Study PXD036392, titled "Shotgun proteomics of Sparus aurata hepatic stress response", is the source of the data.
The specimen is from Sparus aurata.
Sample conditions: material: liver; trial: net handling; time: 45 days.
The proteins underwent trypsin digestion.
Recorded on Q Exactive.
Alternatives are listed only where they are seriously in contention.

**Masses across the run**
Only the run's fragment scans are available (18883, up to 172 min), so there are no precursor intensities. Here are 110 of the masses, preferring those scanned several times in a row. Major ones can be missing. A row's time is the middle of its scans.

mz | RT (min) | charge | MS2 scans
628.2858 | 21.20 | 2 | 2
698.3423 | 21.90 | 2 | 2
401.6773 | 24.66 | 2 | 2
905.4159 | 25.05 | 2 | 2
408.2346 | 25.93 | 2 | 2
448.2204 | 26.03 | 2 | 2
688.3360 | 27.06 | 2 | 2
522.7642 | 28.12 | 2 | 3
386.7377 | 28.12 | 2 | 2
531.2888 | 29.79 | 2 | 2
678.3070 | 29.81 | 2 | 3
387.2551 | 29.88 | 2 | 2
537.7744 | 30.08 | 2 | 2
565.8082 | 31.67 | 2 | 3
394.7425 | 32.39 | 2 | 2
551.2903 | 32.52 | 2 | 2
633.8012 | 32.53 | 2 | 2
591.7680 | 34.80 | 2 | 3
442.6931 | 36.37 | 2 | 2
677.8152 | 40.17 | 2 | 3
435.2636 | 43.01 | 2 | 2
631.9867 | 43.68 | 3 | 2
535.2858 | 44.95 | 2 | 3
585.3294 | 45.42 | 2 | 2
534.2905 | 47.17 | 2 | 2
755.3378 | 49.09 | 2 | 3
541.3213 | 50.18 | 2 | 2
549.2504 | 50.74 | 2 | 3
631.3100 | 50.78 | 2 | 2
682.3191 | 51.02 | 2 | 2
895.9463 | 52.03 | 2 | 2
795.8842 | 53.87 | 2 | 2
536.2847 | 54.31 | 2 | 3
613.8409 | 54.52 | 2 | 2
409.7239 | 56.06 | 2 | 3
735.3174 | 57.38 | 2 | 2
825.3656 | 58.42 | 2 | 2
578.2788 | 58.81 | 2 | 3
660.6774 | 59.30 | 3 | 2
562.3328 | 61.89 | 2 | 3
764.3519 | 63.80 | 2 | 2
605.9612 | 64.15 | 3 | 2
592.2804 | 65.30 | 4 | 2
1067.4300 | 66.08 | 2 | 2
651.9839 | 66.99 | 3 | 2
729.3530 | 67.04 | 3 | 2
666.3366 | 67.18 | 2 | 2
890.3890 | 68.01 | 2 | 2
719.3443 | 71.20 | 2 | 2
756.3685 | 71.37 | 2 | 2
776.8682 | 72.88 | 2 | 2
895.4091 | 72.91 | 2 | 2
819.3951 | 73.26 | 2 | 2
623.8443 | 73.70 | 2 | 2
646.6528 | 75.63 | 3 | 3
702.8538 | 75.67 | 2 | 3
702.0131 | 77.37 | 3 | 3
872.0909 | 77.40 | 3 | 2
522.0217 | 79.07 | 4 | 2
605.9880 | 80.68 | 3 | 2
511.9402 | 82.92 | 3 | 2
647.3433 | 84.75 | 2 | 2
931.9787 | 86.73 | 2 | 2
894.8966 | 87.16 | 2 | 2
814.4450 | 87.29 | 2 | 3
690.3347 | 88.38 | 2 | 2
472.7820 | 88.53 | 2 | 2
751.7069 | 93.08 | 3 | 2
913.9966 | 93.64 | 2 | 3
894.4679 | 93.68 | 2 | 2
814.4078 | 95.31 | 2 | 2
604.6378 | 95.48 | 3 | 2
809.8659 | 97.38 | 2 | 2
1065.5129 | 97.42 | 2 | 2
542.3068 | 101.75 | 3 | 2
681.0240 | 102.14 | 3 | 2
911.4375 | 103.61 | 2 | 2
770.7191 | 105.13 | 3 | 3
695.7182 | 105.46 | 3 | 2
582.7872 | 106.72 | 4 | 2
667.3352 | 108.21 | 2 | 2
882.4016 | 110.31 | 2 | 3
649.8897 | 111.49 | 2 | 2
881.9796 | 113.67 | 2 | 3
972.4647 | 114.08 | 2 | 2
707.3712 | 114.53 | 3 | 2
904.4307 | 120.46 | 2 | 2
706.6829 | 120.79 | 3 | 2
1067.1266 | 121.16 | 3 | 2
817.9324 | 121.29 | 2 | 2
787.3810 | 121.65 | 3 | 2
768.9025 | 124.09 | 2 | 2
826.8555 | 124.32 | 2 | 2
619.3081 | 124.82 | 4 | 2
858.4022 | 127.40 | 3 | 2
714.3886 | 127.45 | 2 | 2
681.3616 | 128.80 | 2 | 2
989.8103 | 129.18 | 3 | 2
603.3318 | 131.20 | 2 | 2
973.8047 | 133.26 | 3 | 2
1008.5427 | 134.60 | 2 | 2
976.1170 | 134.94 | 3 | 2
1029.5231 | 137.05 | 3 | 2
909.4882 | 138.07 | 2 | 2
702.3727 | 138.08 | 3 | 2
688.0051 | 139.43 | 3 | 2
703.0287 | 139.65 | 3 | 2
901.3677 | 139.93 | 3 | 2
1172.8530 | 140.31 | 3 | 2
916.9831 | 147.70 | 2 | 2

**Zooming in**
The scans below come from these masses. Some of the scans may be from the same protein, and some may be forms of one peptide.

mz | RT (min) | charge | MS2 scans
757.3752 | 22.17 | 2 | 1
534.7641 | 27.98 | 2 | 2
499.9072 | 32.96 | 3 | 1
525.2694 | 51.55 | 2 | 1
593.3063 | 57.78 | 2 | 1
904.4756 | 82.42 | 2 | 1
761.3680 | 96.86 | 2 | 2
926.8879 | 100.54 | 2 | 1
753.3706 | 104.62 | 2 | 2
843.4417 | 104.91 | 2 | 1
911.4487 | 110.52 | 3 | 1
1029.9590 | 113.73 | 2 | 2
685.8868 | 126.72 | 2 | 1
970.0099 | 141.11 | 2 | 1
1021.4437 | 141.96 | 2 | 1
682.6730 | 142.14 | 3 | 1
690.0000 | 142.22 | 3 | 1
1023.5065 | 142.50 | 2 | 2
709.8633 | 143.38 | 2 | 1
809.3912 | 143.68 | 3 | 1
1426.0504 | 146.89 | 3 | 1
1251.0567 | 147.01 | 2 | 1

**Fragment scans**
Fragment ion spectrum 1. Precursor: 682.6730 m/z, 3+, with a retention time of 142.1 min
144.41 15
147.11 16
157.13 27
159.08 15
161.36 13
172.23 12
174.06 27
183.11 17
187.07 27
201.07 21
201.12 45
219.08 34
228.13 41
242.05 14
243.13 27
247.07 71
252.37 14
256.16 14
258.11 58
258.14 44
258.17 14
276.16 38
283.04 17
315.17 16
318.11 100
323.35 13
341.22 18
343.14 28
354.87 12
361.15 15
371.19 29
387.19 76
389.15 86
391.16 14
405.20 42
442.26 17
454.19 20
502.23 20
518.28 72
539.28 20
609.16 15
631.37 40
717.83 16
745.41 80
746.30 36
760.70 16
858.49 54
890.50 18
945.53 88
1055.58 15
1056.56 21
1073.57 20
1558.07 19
Fragment ions: 147.11 y1, 159.08 internal-DA-CO, 183.11 internal-SL-H2O, 187.07 internal-DA, 201.12 internal-SL, 219.08 a2, 228.13 internal-LN, 243.13 internal-IE, 247.07 b2, 256.16 internal-AAI, 258.11 internal-DAA, 258.14 y2-H2O, 276.16 y2, 315.17 internal-SLN, 318.11 b3, 341.22 internal-LNL, 361.15 a4, 371.19 internal-DAAI, 387.19 y3-H2O, 389.15 b4, 405.20 y3, 502.23 b5, 518.28 y4, 631.37 y5, 745.41 y6, 746.30 b7, 858.49 y7, 945.53 y8, 1055.58 y9-H2O, 1056.56 y9-NH3, 1073.57 y9
Best hit: MDAAIEDLNQSLNLLEEK
Conf.: 99%
Other contenders: -
Protein: glutathione transferase (gstt1a, A0A671X715)

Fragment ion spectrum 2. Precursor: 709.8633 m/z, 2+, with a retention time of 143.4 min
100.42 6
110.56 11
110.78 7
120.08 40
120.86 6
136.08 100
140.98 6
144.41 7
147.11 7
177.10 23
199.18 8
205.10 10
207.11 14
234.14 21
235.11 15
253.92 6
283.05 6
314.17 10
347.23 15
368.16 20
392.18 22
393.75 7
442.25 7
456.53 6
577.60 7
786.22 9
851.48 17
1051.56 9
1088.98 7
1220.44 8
Fragment ions: 120.08 immonium F, 136.08 immonium Y, 147.11 y1, 177.10 a2, 205.10 b2, 207.11 internal-YA-CO, 234.14 y2, 235.11 internal-YA, 314.17 internal-AEL, 347.23 y3, 368.16 b3, 392.18 internal-LYD, 851.48 y7, 1051.56 y9
Best hit: GFYAELYDIISK
Conf.: 99%
Other contenders: -
Protein: Proteasome activator subunit 2 (PSME2, A0A671YD76)

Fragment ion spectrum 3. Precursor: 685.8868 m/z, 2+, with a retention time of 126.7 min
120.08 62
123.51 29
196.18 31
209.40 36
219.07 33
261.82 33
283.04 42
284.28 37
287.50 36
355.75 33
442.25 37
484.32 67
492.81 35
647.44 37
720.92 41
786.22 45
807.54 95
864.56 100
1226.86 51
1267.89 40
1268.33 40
Fragment ions: 120.08 immonium F, 355.75 y6++, 484.32 y4, 807.54 y7, 864.56 y8
Best hit: EETFGPLLPVIR
Conf.: 90%
Other contenders: -
Protein: Succinate-semialdehyde dehydrogenase (ALDH5A1, A0A671WHH4)

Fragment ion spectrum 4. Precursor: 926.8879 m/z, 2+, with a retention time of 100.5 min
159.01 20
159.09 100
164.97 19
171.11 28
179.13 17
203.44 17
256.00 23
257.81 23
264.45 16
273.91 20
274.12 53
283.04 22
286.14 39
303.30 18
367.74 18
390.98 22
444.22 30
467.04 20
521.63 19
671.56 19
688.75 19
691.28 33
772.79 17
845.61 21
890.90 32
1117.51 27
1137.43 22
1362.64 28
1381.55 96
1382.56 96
Fragment ions: 159.09 immonium W, 171.11 b2, 286.14 b3, 691.28 y12++, 1137.43 y10, 1381.55 y12, 1382.56 y12 13C
Best hit: AVDWPFEEDDSGC[Carbamidomethyl]PTK
Conf.: 90%
Other contenders: -
Protein: Multifunctional protein CAD (CAD, A0A671UBA5)

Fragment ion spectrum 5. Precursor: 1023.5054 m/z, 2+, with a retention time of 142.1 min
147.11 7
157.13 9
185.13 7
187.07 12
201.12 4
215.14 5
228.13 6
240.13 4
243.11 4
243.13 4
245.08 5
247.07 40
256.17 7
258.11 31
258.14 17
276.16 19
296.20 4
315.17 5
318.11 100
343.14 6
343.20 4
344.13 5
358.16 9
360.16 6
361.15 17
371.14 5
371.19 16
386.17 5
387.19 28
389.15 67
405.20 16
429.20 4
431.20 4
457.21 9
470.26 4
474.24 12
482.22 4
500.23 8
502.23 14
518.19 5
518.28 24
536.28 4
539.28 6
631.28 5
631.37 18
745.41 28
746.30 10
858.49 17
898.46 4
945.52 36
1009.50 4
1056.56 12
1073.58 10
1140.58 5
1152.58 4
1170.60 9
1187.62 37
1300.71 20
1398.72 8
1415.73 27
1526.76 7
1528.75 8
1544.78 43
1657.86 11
The same neutral mass as scan 1, at another charge and at about the same time. Shared peaks include scan 1's y2, y3, y4, y5, y6, y7, y8 and y9.
Fragment ions: 147.11 y1, 157.13 internal-AI-CO, 185.13 internal-AI, 187.07 internal-DA, 201.12 internal-SL, 215.14 internal-IE-CO, 228.13 internal-LN, 243.11 internal-NQ, 243.13 internal-IE, 245.08 internal-ED, 247.07 b2, 256.17 internal-AAI, 258.11 internal-DAA, 258.14 y2-H2O, 276.16 y2, 315.17 internal-SLN, 318.11 b3, 358.16 internal-IED, 361.15 a4, 371.14 b4-H2O, 371.19 internal-DAAI, 387.19 y3-H2O, 389.15 b4, 405.20 y3, 429.20 internal-AIED, 470.26 internal-NLLE, 474.24 a5, 502.23 b5, 518.28 y4, 631.28 b6, 631.37 y5, 745.41 y6, 746.30 b7, 858.49 y7, 945.52 y8, 1056.56 y9-NH3, 1073.58 y9, 1170.60 y10-NH3, 1187.62 y10, 1300.71 y11, 1398.72 y12-NH3, 1415.73 y12, 1526.76 y13-H2O, 1544.78 y13, 1657.86 y14
Best hit: MDAAIEDLNQSLNLLEEK
Conf.: 99%
Other contenders: -
Protein: glutathione transferase (gstt1a, A0A671X715)

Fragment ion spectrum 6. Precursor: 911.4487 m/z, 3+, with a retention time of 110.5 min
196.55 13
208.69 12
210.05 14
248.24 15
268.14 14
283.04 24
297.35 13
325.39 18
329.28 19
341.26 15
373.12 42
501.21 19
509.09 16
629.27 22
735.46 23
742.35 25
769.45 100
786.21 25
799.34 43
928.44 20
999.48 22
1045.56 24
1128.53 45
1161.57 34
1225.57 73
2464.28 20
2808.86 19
Fragment ions: 501.21 b4, 629.27 b5, 742.35 b6, 769.45 y7, 928.44 b8, 999.48 b9, 1045.56 y9, 1128.53 b10
Best hit: AYHEQLSVAEITNAC[Carbamidomethyl]FEPANQLVK
Conf.: 90%
Other contenders: -
Protein: a variant or close relative of Tubulin alpha chain (LOC115577038, A0A671YW87)

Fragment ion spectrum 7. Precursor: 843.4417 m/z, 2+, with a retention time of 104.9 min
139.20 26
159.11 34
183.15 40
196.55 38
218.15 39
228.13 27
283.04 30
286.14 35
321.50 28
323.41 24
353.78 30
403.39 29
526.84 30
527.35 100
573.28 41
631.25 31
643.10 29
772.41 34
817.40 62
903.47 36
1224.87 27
Fragment ions: 218.15 y2, 286.14 b3, 527.35 y5, 903.47 y8
Best hit: TPSVGEVLC[Carbamidomethyl]TDPLVAK
Conf.: 90%
Other contenders: -
Protein: Succinate-semialdehyde dehydrogenase (ALDH5A1, A0A671WHH4)

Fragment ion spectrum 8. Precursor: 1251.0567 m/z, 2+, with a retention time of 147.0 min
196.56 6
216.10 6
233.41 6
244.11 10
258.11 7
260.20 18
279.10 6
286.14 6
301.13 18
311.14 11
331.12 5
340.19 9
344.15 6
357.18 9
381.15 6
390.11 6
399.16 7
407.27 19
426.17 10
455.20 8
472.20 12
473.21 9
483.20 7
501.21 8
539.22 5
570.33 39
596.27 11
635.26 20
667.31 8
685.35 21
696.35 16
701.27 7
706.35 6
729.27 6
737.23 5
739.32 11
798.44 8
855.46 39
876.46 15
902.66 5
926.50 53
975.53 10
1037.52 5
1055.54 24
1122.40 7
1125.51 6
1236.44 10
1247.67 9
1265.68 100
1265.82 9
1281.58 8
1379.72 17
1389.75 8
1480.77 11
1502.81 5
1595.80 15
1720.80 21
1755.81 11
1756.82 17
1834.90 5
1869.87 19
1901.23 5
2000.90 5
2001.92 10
Fragment ions: 216.10 internal-TN, 244.11 b2, 258.11 internal-GAE, 260.20 y2, 279.10 internal-DY, 286.14 internal-GLD, 301.13 b3, 311.14 internal-YF, 331.12 internal-DTN, 340.19 internal-PLE, 357.18 internal-AGLD, 390.11 internal-NC[Carbamidomethyl]D, 407.27 y3, 426.17 internal-DYF, 473.21 a5, 483.20 b5-H2O, 501.21 b5, 570.33 y4, 685.35 y5, 729.27 b7-NH3, 798.44 y6, 855.46 y7, 926.50 y8, 1037.52 y9-H2O, 1055.54 y9, 1122.40 b10, 1236.44 b11, 1247.67 y11-H2O, 1265.68 y11, 1379.72 y12, 1480.77 y13, 1595.80 y14, 1755.81 y15, 1756.82 y15 13C, 1869.87 y16, 2000.90 y17, 2001.92 y17 13C
Best hit: GWGAEMNC[Carbamidomethyl]DTNPLEAGLDYFIK
Conf.: 99%
Other contenders: -
Protein: Dimethylglycine dehydrogenase, mitochondrial (DMGDH, A0A671VKX2)

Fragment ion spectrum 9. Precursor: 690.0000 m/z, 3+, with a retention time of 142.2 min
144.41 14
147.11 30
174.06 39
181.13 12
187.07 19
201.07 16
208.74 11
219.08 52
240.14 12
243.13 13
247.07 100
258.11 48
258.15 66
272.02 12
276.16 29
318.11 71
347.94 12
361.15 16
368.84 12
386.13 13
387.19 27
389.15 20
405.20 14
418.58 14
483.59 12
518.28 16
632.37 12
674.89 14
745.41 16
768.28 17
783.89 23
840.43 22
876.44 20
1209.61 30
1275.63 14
Against scan 1, the neutral mass is about 21.98 Da heavier. The peaks in common include that scan's b2, b3, b4, y1, y2, y3, y4 and y6. Moved by the same mass: scan 1's b7 to 768.28.
Fragment ions: 147.11 y1, 187.07 internal-DA, 219.08 a2, 243.13 internal-LE, 247.07 b2, 258.11 internal-DAA, 258.15 y2-H2O, 276.16 y2, 318.11 b3, 361.15 a4, 387.19 y3-H2O, 389.15 b4, 405.20 y3, 518.28 y4, 745.41 y6, 768.28 b7, 783.89 y13++, 840.43 y14++
Best hit: MDAAIEDLNQSLNLLEEK plus a sodium ion in place of a proton (+21.982 Da), site not determined
Conf.: 90%
Other contenders: -
Protein: glutathione transferase (gstt1a, A0A671X715)

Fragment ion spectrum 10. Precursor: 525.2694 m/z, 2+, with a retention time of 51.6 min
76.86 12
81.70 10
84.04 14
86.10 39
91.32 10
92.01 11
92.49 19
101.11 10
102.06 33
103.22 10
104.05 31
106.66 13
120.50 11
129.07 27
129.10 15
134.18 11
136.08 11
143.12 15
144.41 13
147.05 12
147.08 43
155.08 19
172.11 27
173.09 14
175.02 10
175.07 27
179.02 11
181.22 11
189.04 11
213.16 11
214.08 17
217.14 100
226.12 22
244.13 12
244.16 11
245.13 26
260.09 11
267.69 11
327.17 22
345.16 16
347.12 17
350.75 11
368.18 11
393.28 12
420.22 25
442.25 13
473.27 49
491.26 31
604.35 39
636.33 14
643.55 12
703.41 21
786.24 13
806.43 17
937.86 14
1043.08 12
Fragment ions: 86.10 immonium L/I, 101.11 immonium K, 129.10 y1-H2O, 147.08 a2, 175.07 b2, 214.08 b3-H2O, 260.09 internal-SGD, 345.16 internal-IAC[Carbamidomethyl], 347.12 b4, 420.22 y3, 491.26 y4, 604.35 y5, 703.41 y6
Best hit: SSGDVIAC[Carbamidomethyl]LK
Conf.: 99%
Other contenders: -
Protein: Histamine N-methyltransferase (hnmt, A0A671XNE4)

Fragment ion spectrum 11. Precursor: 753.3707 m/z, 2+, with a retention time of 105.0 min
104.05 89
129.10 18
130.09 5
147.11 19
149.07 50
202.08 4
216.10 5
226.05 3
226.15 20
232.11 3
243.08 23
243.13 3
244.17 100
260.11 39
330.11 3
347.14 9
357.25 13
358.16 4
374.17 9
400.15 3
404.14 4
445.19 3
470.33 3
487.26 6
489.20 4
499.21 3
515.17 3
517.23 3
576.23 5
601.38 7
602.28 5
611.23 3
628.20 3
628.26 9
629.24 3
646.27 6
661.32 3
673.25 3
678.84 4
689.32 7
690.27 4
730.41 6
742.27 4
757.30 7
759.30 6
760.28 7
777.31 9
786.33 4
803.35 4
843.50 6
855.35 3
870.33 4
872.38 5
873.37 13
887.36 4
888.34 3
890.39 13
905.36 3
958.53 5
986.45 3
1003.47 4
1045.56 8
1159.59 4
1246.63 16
Fragment ions: 104.05 immonium M, 129.10 y1-H2O, 130.09 y1-NH3, 147.11 y1, 202.08 internal-SN, 216.10 internal-QS, 226.15 y2-H2O, 232.11 a2, 243.08 b2-NH3, 243.13 internal-LE, 244.17 y2, 260.11 b2, 330.11 b3-NH3, 347.14 b3, 357.25 y3, 358.16 internal-DLE, 374.17 internal-LEM, 404.14 internal-SNSD, 445.19 internal-SDLE, 470.33 y4, 487.26 internal-LEML, 489.20 internal-DLEM, 601.38 y5, 678.84 y12-H2O++, 730.41 y6, 759.30 b7-NH3, 843.50 y7, 887.36 b8-H2O, 888.34 b8-NH3, 905.36 b8, 958.53 y8, 1045.56 y9, 1246.63 y11
Best hit: MQSNSDLEMLIPK
Conf.: 99%
Other contenders: -
Protein: glutathione transferase (gstt1a, A0A671X715)

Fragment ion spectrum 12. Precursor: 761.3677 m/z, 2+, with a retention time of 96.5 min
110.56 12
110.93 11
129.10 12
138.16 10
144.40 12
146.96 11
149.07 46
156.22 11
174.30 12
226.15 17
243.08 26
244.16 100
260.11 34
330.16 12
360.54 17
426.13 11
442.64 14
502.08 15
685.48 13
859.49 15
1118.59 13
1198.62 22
Against scan 11, this peptide measures about 15.99 Da heavier. Recurring here: that scan's b2 and y2. Shifted by that mass: that scan's y7 to 859.49.
Fragment ions: 129.10 y1-H2O, 226.15 y2-H2O, 243.08 b2-NH3, 244.16 y2, 260.11 b2, 859.49 y7
Best hit: MQSNSDLEM[Oxidation]LIPK
Conf.: 90%
Other contenders: -
Protein: glutathione transferase (gstt1a, A0A671X715)

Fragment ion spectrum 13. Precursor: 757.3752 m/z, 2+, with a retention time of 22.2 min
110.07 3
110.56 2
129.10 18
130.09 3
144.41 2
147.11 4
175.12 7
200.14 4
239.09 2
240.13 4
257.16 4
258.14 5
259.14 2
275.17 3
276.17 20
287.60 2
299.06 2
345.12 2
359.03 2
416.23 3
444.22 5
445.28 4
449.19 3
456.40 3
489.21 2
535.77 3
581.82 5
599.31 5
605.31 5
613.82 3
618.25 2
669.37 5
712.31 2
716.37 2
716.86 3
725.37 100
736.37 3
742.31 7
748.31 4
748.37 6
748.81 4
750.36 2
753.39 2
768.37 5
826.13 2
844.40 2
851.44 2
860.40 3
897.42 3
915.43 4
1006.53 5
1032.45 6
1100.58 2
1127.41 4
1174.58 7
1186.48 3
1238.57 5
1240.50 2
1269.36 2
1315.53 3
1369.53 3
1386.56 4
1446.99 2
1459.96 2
Fragment ions: 175.12 y1, 259.14 y2-NH3, 276.17 y2, 416.23 a4, 444.22 b4, 535.77 y10++, 581.82 y11-CH4SO++, 599.31 y5, 605.31 y11-NH3++, 613.82 y11++, 725.37 p-CH4SO++, 748.37 p-H2O++, 753.39 y7-CH4SO, 844.40 b8, 851.44 b9-CH4SO, 897.42 b9-H2O, 915.43 b9, 1006.53 y10-CH4SO, 1174.58 b12-CH4SO, 1238.57 b12
Best hit: ATDRPGVM[Oxidation]APPETR
Conf.: 90%
Other contenders: -
Protein: Alcohol dehydrogenase 1-like (LOC115566408, A0A671WYC0)
Apparently also in the isolation window: KAEC[Carbamidomethyl]EEYC[Carbamidomethyl]GLQK (2+, m/z 757.83): 147.11 y1, 200.14 b2, 275.17 y2, 445.28 y4, 489.21 b4, 618.25 b5, 768.37 y6, 1127.41 b9, 1240.50 b10, 1315.53 y10, 1386.56 y11

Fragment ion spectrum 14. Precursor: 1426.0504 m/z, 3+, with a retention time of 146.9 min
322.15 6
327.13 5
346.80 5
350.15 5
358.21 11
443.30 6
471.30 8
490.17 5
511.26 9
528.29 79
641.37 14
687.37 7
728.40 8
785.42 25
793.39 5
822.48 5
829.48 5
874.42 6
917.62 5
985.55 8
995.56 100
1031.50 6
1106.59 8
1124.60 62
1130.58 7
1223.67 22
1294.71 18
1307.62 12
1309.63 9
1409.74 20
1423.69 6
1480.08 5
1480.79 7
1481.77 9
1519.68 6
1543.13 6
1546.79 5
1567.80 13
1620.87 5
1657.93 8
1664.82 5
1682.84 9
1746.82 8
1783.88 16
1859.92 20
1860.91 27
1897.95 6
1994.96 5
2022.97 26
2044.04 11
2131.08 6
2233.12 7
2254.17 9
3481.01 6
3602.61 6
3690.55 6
Fragment ions: 322.15 a2, 327.13 internal-PDN, 350.15 b2, 358.21 internal-PIF, 471.30 internal-PIFI, 511.26 y5-NH3, 528.29 y5, 641.37 y6, 687.37 internal-PIFITD, 728.40 y7, 785.42 y8, 995.56 y10, 1106.59 y11-H2O, 1124.60 y11, 1223.67 y12, 1294.71 y13, 1307.62 b10, 1409.74 y14, 1480.79 y15, 1519.68 b12, 1567.80 y16, 1664.82 y17-H2O, 1682.84 y17, 1746.82 b14, 1783.88 y18, 1859.92 b15, 1860.91 b15 13C, 2022.97 b16, 2044.04 y20, 2233.12 b18, 2254.17 y22
Best hit: YWQTC[Carbamidomethyl]IADLRPDNLIYPIFITDSADAVEPIGSLPGQAR
Conf.: 99%
Other contenders: -
Protein: Delta-aminolevulinic acid dehydratase (ALAD, A0A671XVW2)

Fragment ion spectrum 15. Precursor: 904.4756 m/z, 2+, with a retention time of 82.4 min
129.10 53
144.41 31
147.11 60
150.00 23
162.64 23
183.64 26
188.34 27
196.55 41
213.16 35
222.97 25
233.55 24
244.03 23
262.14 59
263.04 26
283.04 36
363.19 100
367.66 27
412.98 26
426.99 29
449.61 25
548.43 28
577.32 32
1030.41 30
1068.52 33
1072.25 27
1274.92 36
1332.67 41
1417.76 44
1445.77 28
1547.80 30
Fragment ions: 129.10 y1-H2O, 147.11 y1, 213.16 b2, 262.14 y2, 363.19 y3, 577.32 y5, 1068.52 y9, 1332.67 b11, 1417.76 a12, 1445.77 b12
Best hit: VLEEIRAQYETITDK
Conf.: 99%
Other contenders: -
Protein: Keratin 15 (krt94, A0A671TYG4) (or a close relative)

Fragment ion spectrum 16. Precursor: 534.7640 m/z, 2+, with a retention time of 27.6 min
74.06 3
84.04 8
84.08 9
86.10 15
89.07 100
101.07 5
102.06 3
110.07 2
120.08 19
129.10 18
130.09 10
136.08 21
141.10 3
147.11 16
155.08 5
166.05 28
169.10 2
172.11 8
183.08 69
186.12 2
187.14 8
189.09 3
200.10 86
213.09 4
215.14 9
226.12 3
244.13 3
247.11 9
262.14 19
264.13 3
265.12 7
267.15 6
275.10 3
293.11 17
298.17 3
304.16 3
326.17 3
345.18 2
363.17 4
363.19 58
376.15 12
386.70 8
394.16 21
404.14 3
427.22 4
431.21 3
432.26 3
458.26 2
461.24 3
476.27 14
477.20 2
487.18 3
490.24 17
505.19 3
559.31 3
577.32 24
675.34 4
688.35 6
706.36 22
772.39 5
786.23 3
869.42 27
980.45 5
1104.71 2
Against scan 15, the neutral mass is about 739.42 Da lighter. The peaks in common include that scan's y1, y2, y3 and y5.
Fragment ions: 74.06 immonium T, 84.04 immonium E-H2O, 84.08 immonium K-NH3, 86.10 immonium L/I, 101.07 immonium Q, 102.06 immonium E, 129.10 y1-H2O, 130.09 y1-NH3, 136.08 immonium Y, 147.11 y1, 172.11 a2, 183.08 b2-NH3, 187.14 internal-TI-CO, 200.10 b2, 215.14 internal-TI, 244.13 y2-H2O, 262.14 y2, 265.12 internal-YE-CO, 275.10 internal-YE-H2O, 293.11 internal-YE, 345.18 y3-H2O, 363.17 b3, 363.19 y3, 376.15 internal-YET-H2O, 394.16 internal-YET, 431.21 internal-TITD, 458.26 y4-H2O, 476.27 y4, 490.24 y8-H2O++, 559.31 y5-H2O, 577.32 y5, 688.35 y6-H2O, 706.36 y6, 869.42 y7, 980.45 y8-NH3
Best hit: AQYETITDK
Conf.: 99%
Other contenders: -
Protein: Keratin 15 (krt94, A0A671TYG4) (or a close relative)

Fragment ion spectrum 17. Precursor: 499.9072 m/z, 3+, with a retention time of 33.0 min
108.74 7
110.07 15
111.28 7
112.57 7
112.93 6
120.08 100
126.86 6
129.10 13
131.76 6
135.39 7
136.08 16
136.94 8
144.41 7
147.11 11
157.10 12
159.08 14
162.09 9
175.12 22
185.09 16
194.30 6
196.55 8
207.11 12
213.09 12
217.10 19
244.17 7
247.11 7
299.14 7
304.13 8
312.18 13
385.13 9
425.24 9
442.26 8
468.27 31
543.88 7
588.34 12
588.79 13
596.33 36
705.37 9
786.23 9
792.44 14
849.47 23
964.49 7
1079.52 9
Fragment ions: 110.07 immonium H, 120.08 immonium F, 129.10 internal-GV-CO, 157.10 internal-GV, 175.12 y1, 185.09 internal-SP, 207.11 a2, 213.09 internal-PD, 217.10 b2-H2O, 304.13 b3-H2O, 312.18 y2, 385.13 internal-PDN[Deamidated]G, 425.24 y8++, 468.27 y4, 588.79 y11++, 596.33 y5, 792.44 y7, 849.47 y8, 964.49 y9, 1079.52 y10
Best hit: FSSPDN[Deamidated]GPVQGVHR
Conf.: 99%
Other contenders: -
Protein: Asialoglycoprotein receptor-like 1 (LOC115581781, A0A671X8R6)

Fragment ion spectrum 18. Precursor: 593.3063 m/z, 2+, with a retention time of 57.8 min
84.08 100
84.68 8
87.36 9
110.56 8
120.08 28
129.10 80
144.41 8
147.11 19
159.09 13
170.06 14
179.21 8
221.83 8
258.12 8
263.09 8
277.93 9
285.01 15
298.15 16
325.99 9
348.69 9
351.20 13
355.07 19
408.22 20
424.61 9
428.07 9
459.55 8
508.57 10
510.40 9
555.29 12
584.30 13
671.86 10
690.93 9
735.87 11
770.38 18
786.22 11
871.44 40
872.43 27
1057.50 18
Fragment ions: 84.08 immonium K-NH3, 120.08 immonium F, 129.10 y1-H2O, 147.11 y1, 159.09 immonium W, 298.15 b2-NH3, 351.20 y3, 408.22 y4, 555.29 y5, 584.30 p-H2O++, 770.38 y8, 871.44 y9, 1057.50 y10
Best hit: KWTGSAFGGFK
Conf.: 99%
Other contenders: -
Protein: Alcohol dehydrogenase 1-like (LOC115566408, A0A671WYC0)

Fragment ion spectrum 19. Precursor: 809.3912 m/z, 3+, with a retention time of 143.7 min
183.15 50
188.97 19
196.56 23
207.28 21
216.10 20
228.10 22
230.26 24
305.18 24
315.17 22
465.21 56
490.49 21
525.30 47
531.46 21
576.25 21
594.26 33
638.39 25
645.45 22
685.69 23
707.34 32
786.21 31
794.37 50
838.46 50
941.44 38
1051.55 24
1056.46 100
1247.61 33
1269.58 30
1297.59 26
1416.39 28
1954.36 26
Fragment ions: 183.15 a2, 216.10 internal-SQ, 305.18 y3, 315.17 internal-SQV, 465.21 y4, 525.30 b5, 576.25 y5-H2O, 594.26 y5, 638.39 b6, 707.34 y6, 794.37 y7, 838.46 b8, 941.44 y8, 1056.46 y9, 1269.58 y12
Best hit: PISQVLAEMTSGGVDFSLEC[Carbamidomethyl]TGK
Conf.: 99%
Other contenders: -
Protein: Alcohol dehydrogenase 1-like (LOC115566408, A0A671WYC0)

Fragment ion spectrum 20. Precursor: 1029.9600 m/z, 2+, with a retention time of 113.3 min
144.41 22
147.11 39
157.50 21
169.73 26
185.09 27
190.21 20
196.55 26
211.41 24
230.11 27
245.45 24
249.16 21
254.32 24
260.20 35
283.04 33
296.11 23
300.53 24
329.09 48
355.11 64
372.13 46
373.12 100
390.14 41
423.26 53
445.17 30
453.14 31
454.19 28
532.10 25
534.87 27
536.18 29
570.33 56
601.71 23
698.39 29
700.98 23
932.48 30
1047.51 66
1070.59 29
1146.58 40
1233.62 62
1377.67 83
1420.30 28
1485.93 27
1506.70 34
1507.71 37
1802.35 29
Fragment ions: 147.11 y1, 230.11 b2, 260.20 y2, 372.13 b3-H2O, 373.12 b3-NH3, 390.14 b3, 423.26 y3, 453.14 internal-C[Carbamidomethyl]YE, 536.18 b4-NH3, 570.33 y4, 698.39 y5, 932.48 y7, 1047.51 y8, 1146.58 y9, 1233.62 y10, 1377.67 y12, 1506.70 y13, 1507.71 y13 13C
Best hit: QTC[Carbamidomethyl]YEGSSVDSFQFYLK
Conf.: 99%
Other contenders: -
Protein: Histamine N-methyltransferase (hnmt, A0A671XNE4)

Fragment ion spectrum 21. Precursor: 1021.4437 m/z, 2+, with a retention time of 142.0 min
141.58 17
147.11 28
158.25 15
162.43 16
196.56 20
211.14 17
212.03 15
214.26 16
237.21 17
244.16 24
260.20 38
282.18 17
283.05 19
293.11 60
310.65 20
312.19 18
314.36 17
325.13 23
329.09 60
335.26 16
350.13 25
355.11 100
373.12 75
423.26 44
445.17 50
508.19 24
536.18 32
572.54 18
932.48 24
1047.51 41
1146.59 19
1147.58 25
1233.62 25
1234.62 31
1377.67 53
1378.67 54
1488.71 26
Against scan 20, the neutral mass is about 17.03 Da lighter. Shared peaks include scan 20's y1, y2, y3, y7, y8, y9, y10 and y12. Moved by the same mass: that scan's b3 to 373.12.
Fragment ions: 147.11 y1, 260.20 y2, 293.11 internal-YE, 350.13 internal-YEG, 355.11 b3-H2O, 373.12 b3, 423.26 y3, 508.19 a4, 536.18 b4, 932.48 y7, 1047.51 y8, 1146.59 y9, 1147.58 y9 13C, 1233.62 y10, 1234.62 y10 13C, 1377.67 y12, 1378.67 y12 13C, 1488.71 y13-H2O
Best hit: [Gln->pyro-Glu]-QTC[Carbamidomethyl]YEGSSVDSFQFYLK
Conf.: 99%
Other contenders: -
Protein: Histamine N-methyltransferase (hnmt, A0A671XNE4)

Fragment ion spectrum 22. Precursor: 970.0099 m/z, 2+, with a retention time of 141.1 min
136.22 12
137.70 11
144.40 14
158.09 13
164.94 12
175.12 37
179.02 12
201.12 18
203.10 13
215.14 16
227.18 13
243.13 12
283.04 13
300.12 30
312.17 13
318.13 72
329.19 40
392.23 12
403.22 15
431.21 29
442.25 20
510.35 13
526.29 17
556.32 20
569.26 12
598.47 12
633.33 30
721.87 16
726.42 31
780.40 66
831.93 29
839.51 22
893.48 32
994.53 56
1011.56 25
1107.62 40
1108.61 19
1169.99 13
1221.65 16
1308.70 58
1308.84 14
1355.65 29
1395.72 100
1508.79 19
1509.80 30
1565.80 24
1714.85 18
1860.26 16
Fragment ions: 158.09 y1-NH3, 175.12 y1, 201.12 internal-LS, 203.10 b2, 215.14 internal-LT, 227.18 internal-LL, 300.12 b3-H2O, 318.13 b3, 403.22 a4, 431.21 b4, 526.29 b5-H2O, 633.33 y6, 780.40 y7, 893.48 y8, 994.53 y9, 1107.62 y10, 1221.65 y11, 1395.72 y13, 1508.79 y14, 1509.80 y14 13C
Best hit: TTDLLSSNLTIFSLNSGR
Conf.: 99%
Other contenders: -
Protein: Proteasome subunit beta (LOC115579010, A0A671XE49)

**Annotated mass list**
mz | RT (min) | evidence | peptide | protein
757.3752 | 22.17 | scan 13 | ATDRPGVM[Oxidation]APPETR | Alcohol dehydrogenase 1-like (A0A671WYC0)
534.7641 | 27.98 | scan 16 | AQYETITDK | krt94 (or a close relative)
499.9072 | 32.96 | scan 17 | FSSPDN[Deamidated]GPVQGVHR | Asialoglycoprotein receptor-like 1 (A0A671X8R6)
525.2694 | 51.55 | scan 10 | SSGDVIAC[Carbamidomethyl]LK | hnmt
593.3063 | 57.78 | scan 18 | KWTGSAFGGFK | Alcohol dehydrogenase 1-like (A0A671WYC0)
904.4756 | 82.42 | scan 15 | VLEEIRAQYETITDK | krt94 (or a close relative)
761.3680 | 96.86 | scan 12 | MQSNSDLEM[Oxidation]LIPK | gstt1a
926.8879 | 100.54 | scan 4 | AVDWPFEEDDSGC[Carbamidomethyl]PTK | CAD
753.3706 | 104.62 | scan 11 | MQSNSDLEMLIPK | gstt1a
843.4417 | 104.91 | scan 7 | TPSVGEVLC[Carbamidomethyl]TDPLVAK | ALDH5A1
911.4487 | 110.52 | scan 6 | AYHEQLSVAEITNAC[Carbamidomethyl]FEPANQLVK | a variant or close relative of Tubulin alpha chain (A0A671YW87)
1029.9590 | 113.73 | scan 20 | QTC[Carbamidomethyl]YEGSSVDSFQFYLK | hnmt
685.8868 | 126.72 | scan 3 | EETFGPLLPVIR | ALDH5A1
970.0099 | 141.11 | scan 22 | TTDLLSSNLTIFSLNSGR | Proteasome subunit beta (A0A671XE49)
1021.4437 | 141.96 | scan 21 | [Gln->pyro-Glu]-QTC[Carbamidomethyl]YEGSSVDSFQFYLK | hnmt
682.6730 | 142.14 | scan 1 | MDAAIEDLNQSLNLLEEK | gstt1a
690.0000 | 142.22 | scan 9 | MDAAIEDLNQSLNLLEEK plus a sodium ion in place of a proton (+21.982 Da), site not determined | gstt1a
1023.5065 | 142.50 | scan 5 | MDAAIEDLNQSLNLLEEK | gstt1a
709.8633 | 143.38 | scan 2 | GFYAELYDIISK | PSME2
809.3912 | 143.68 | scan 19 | PISQVLAEMTSGGVDFSLEC[Carbamidomethyl]TGK | Alcohol dehydrogenase 1-like (A0A671WYC0)
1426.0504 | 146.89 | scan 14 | YWQTC[Carbamidomethyl]IADLRPDNLIYPIFITDSADAVEPIGSLPGQAR | ALAD
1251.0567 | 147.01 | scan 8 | GWGAEMNC[Carbamidomethyl]DTNPLEAGLDYFIK | DMGDH

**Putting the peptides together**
- Scans 1, 5, 9, 11 and 12: 2 peptides of glutathione transferase (gstt1a, A0A671X715). These scans cover residues 173-190 and 264-276 of its 282 residues.
- Scans 3 and 7: 2 peptides of Succinate-semialdehyde dehydrogenase (ALDH5A1, A0A671WHH4). These scans cover residues 274-289 and 445-456 of its 545 residues.
- Scans 10, 20 and 21: 2 peptides of Histamine N-methyltransferase (hnmt, A0A671XNE4). These scans cover residues 256-272 and 448-457 of its 539 residues.
- Scans 13, 18 and 19: 3 peptides of Alcohol dehydrogenase 1-like (LOC115566408, A0A671WYC0). These scans cover residues 149-162, 282-304 and 345-355 of its 409 residues.
- Scans 15 and 16: 2 peptides of Keratin 15 (krt94, A0A671TYG4). These scans cover residues 254-268 of its 416 residues.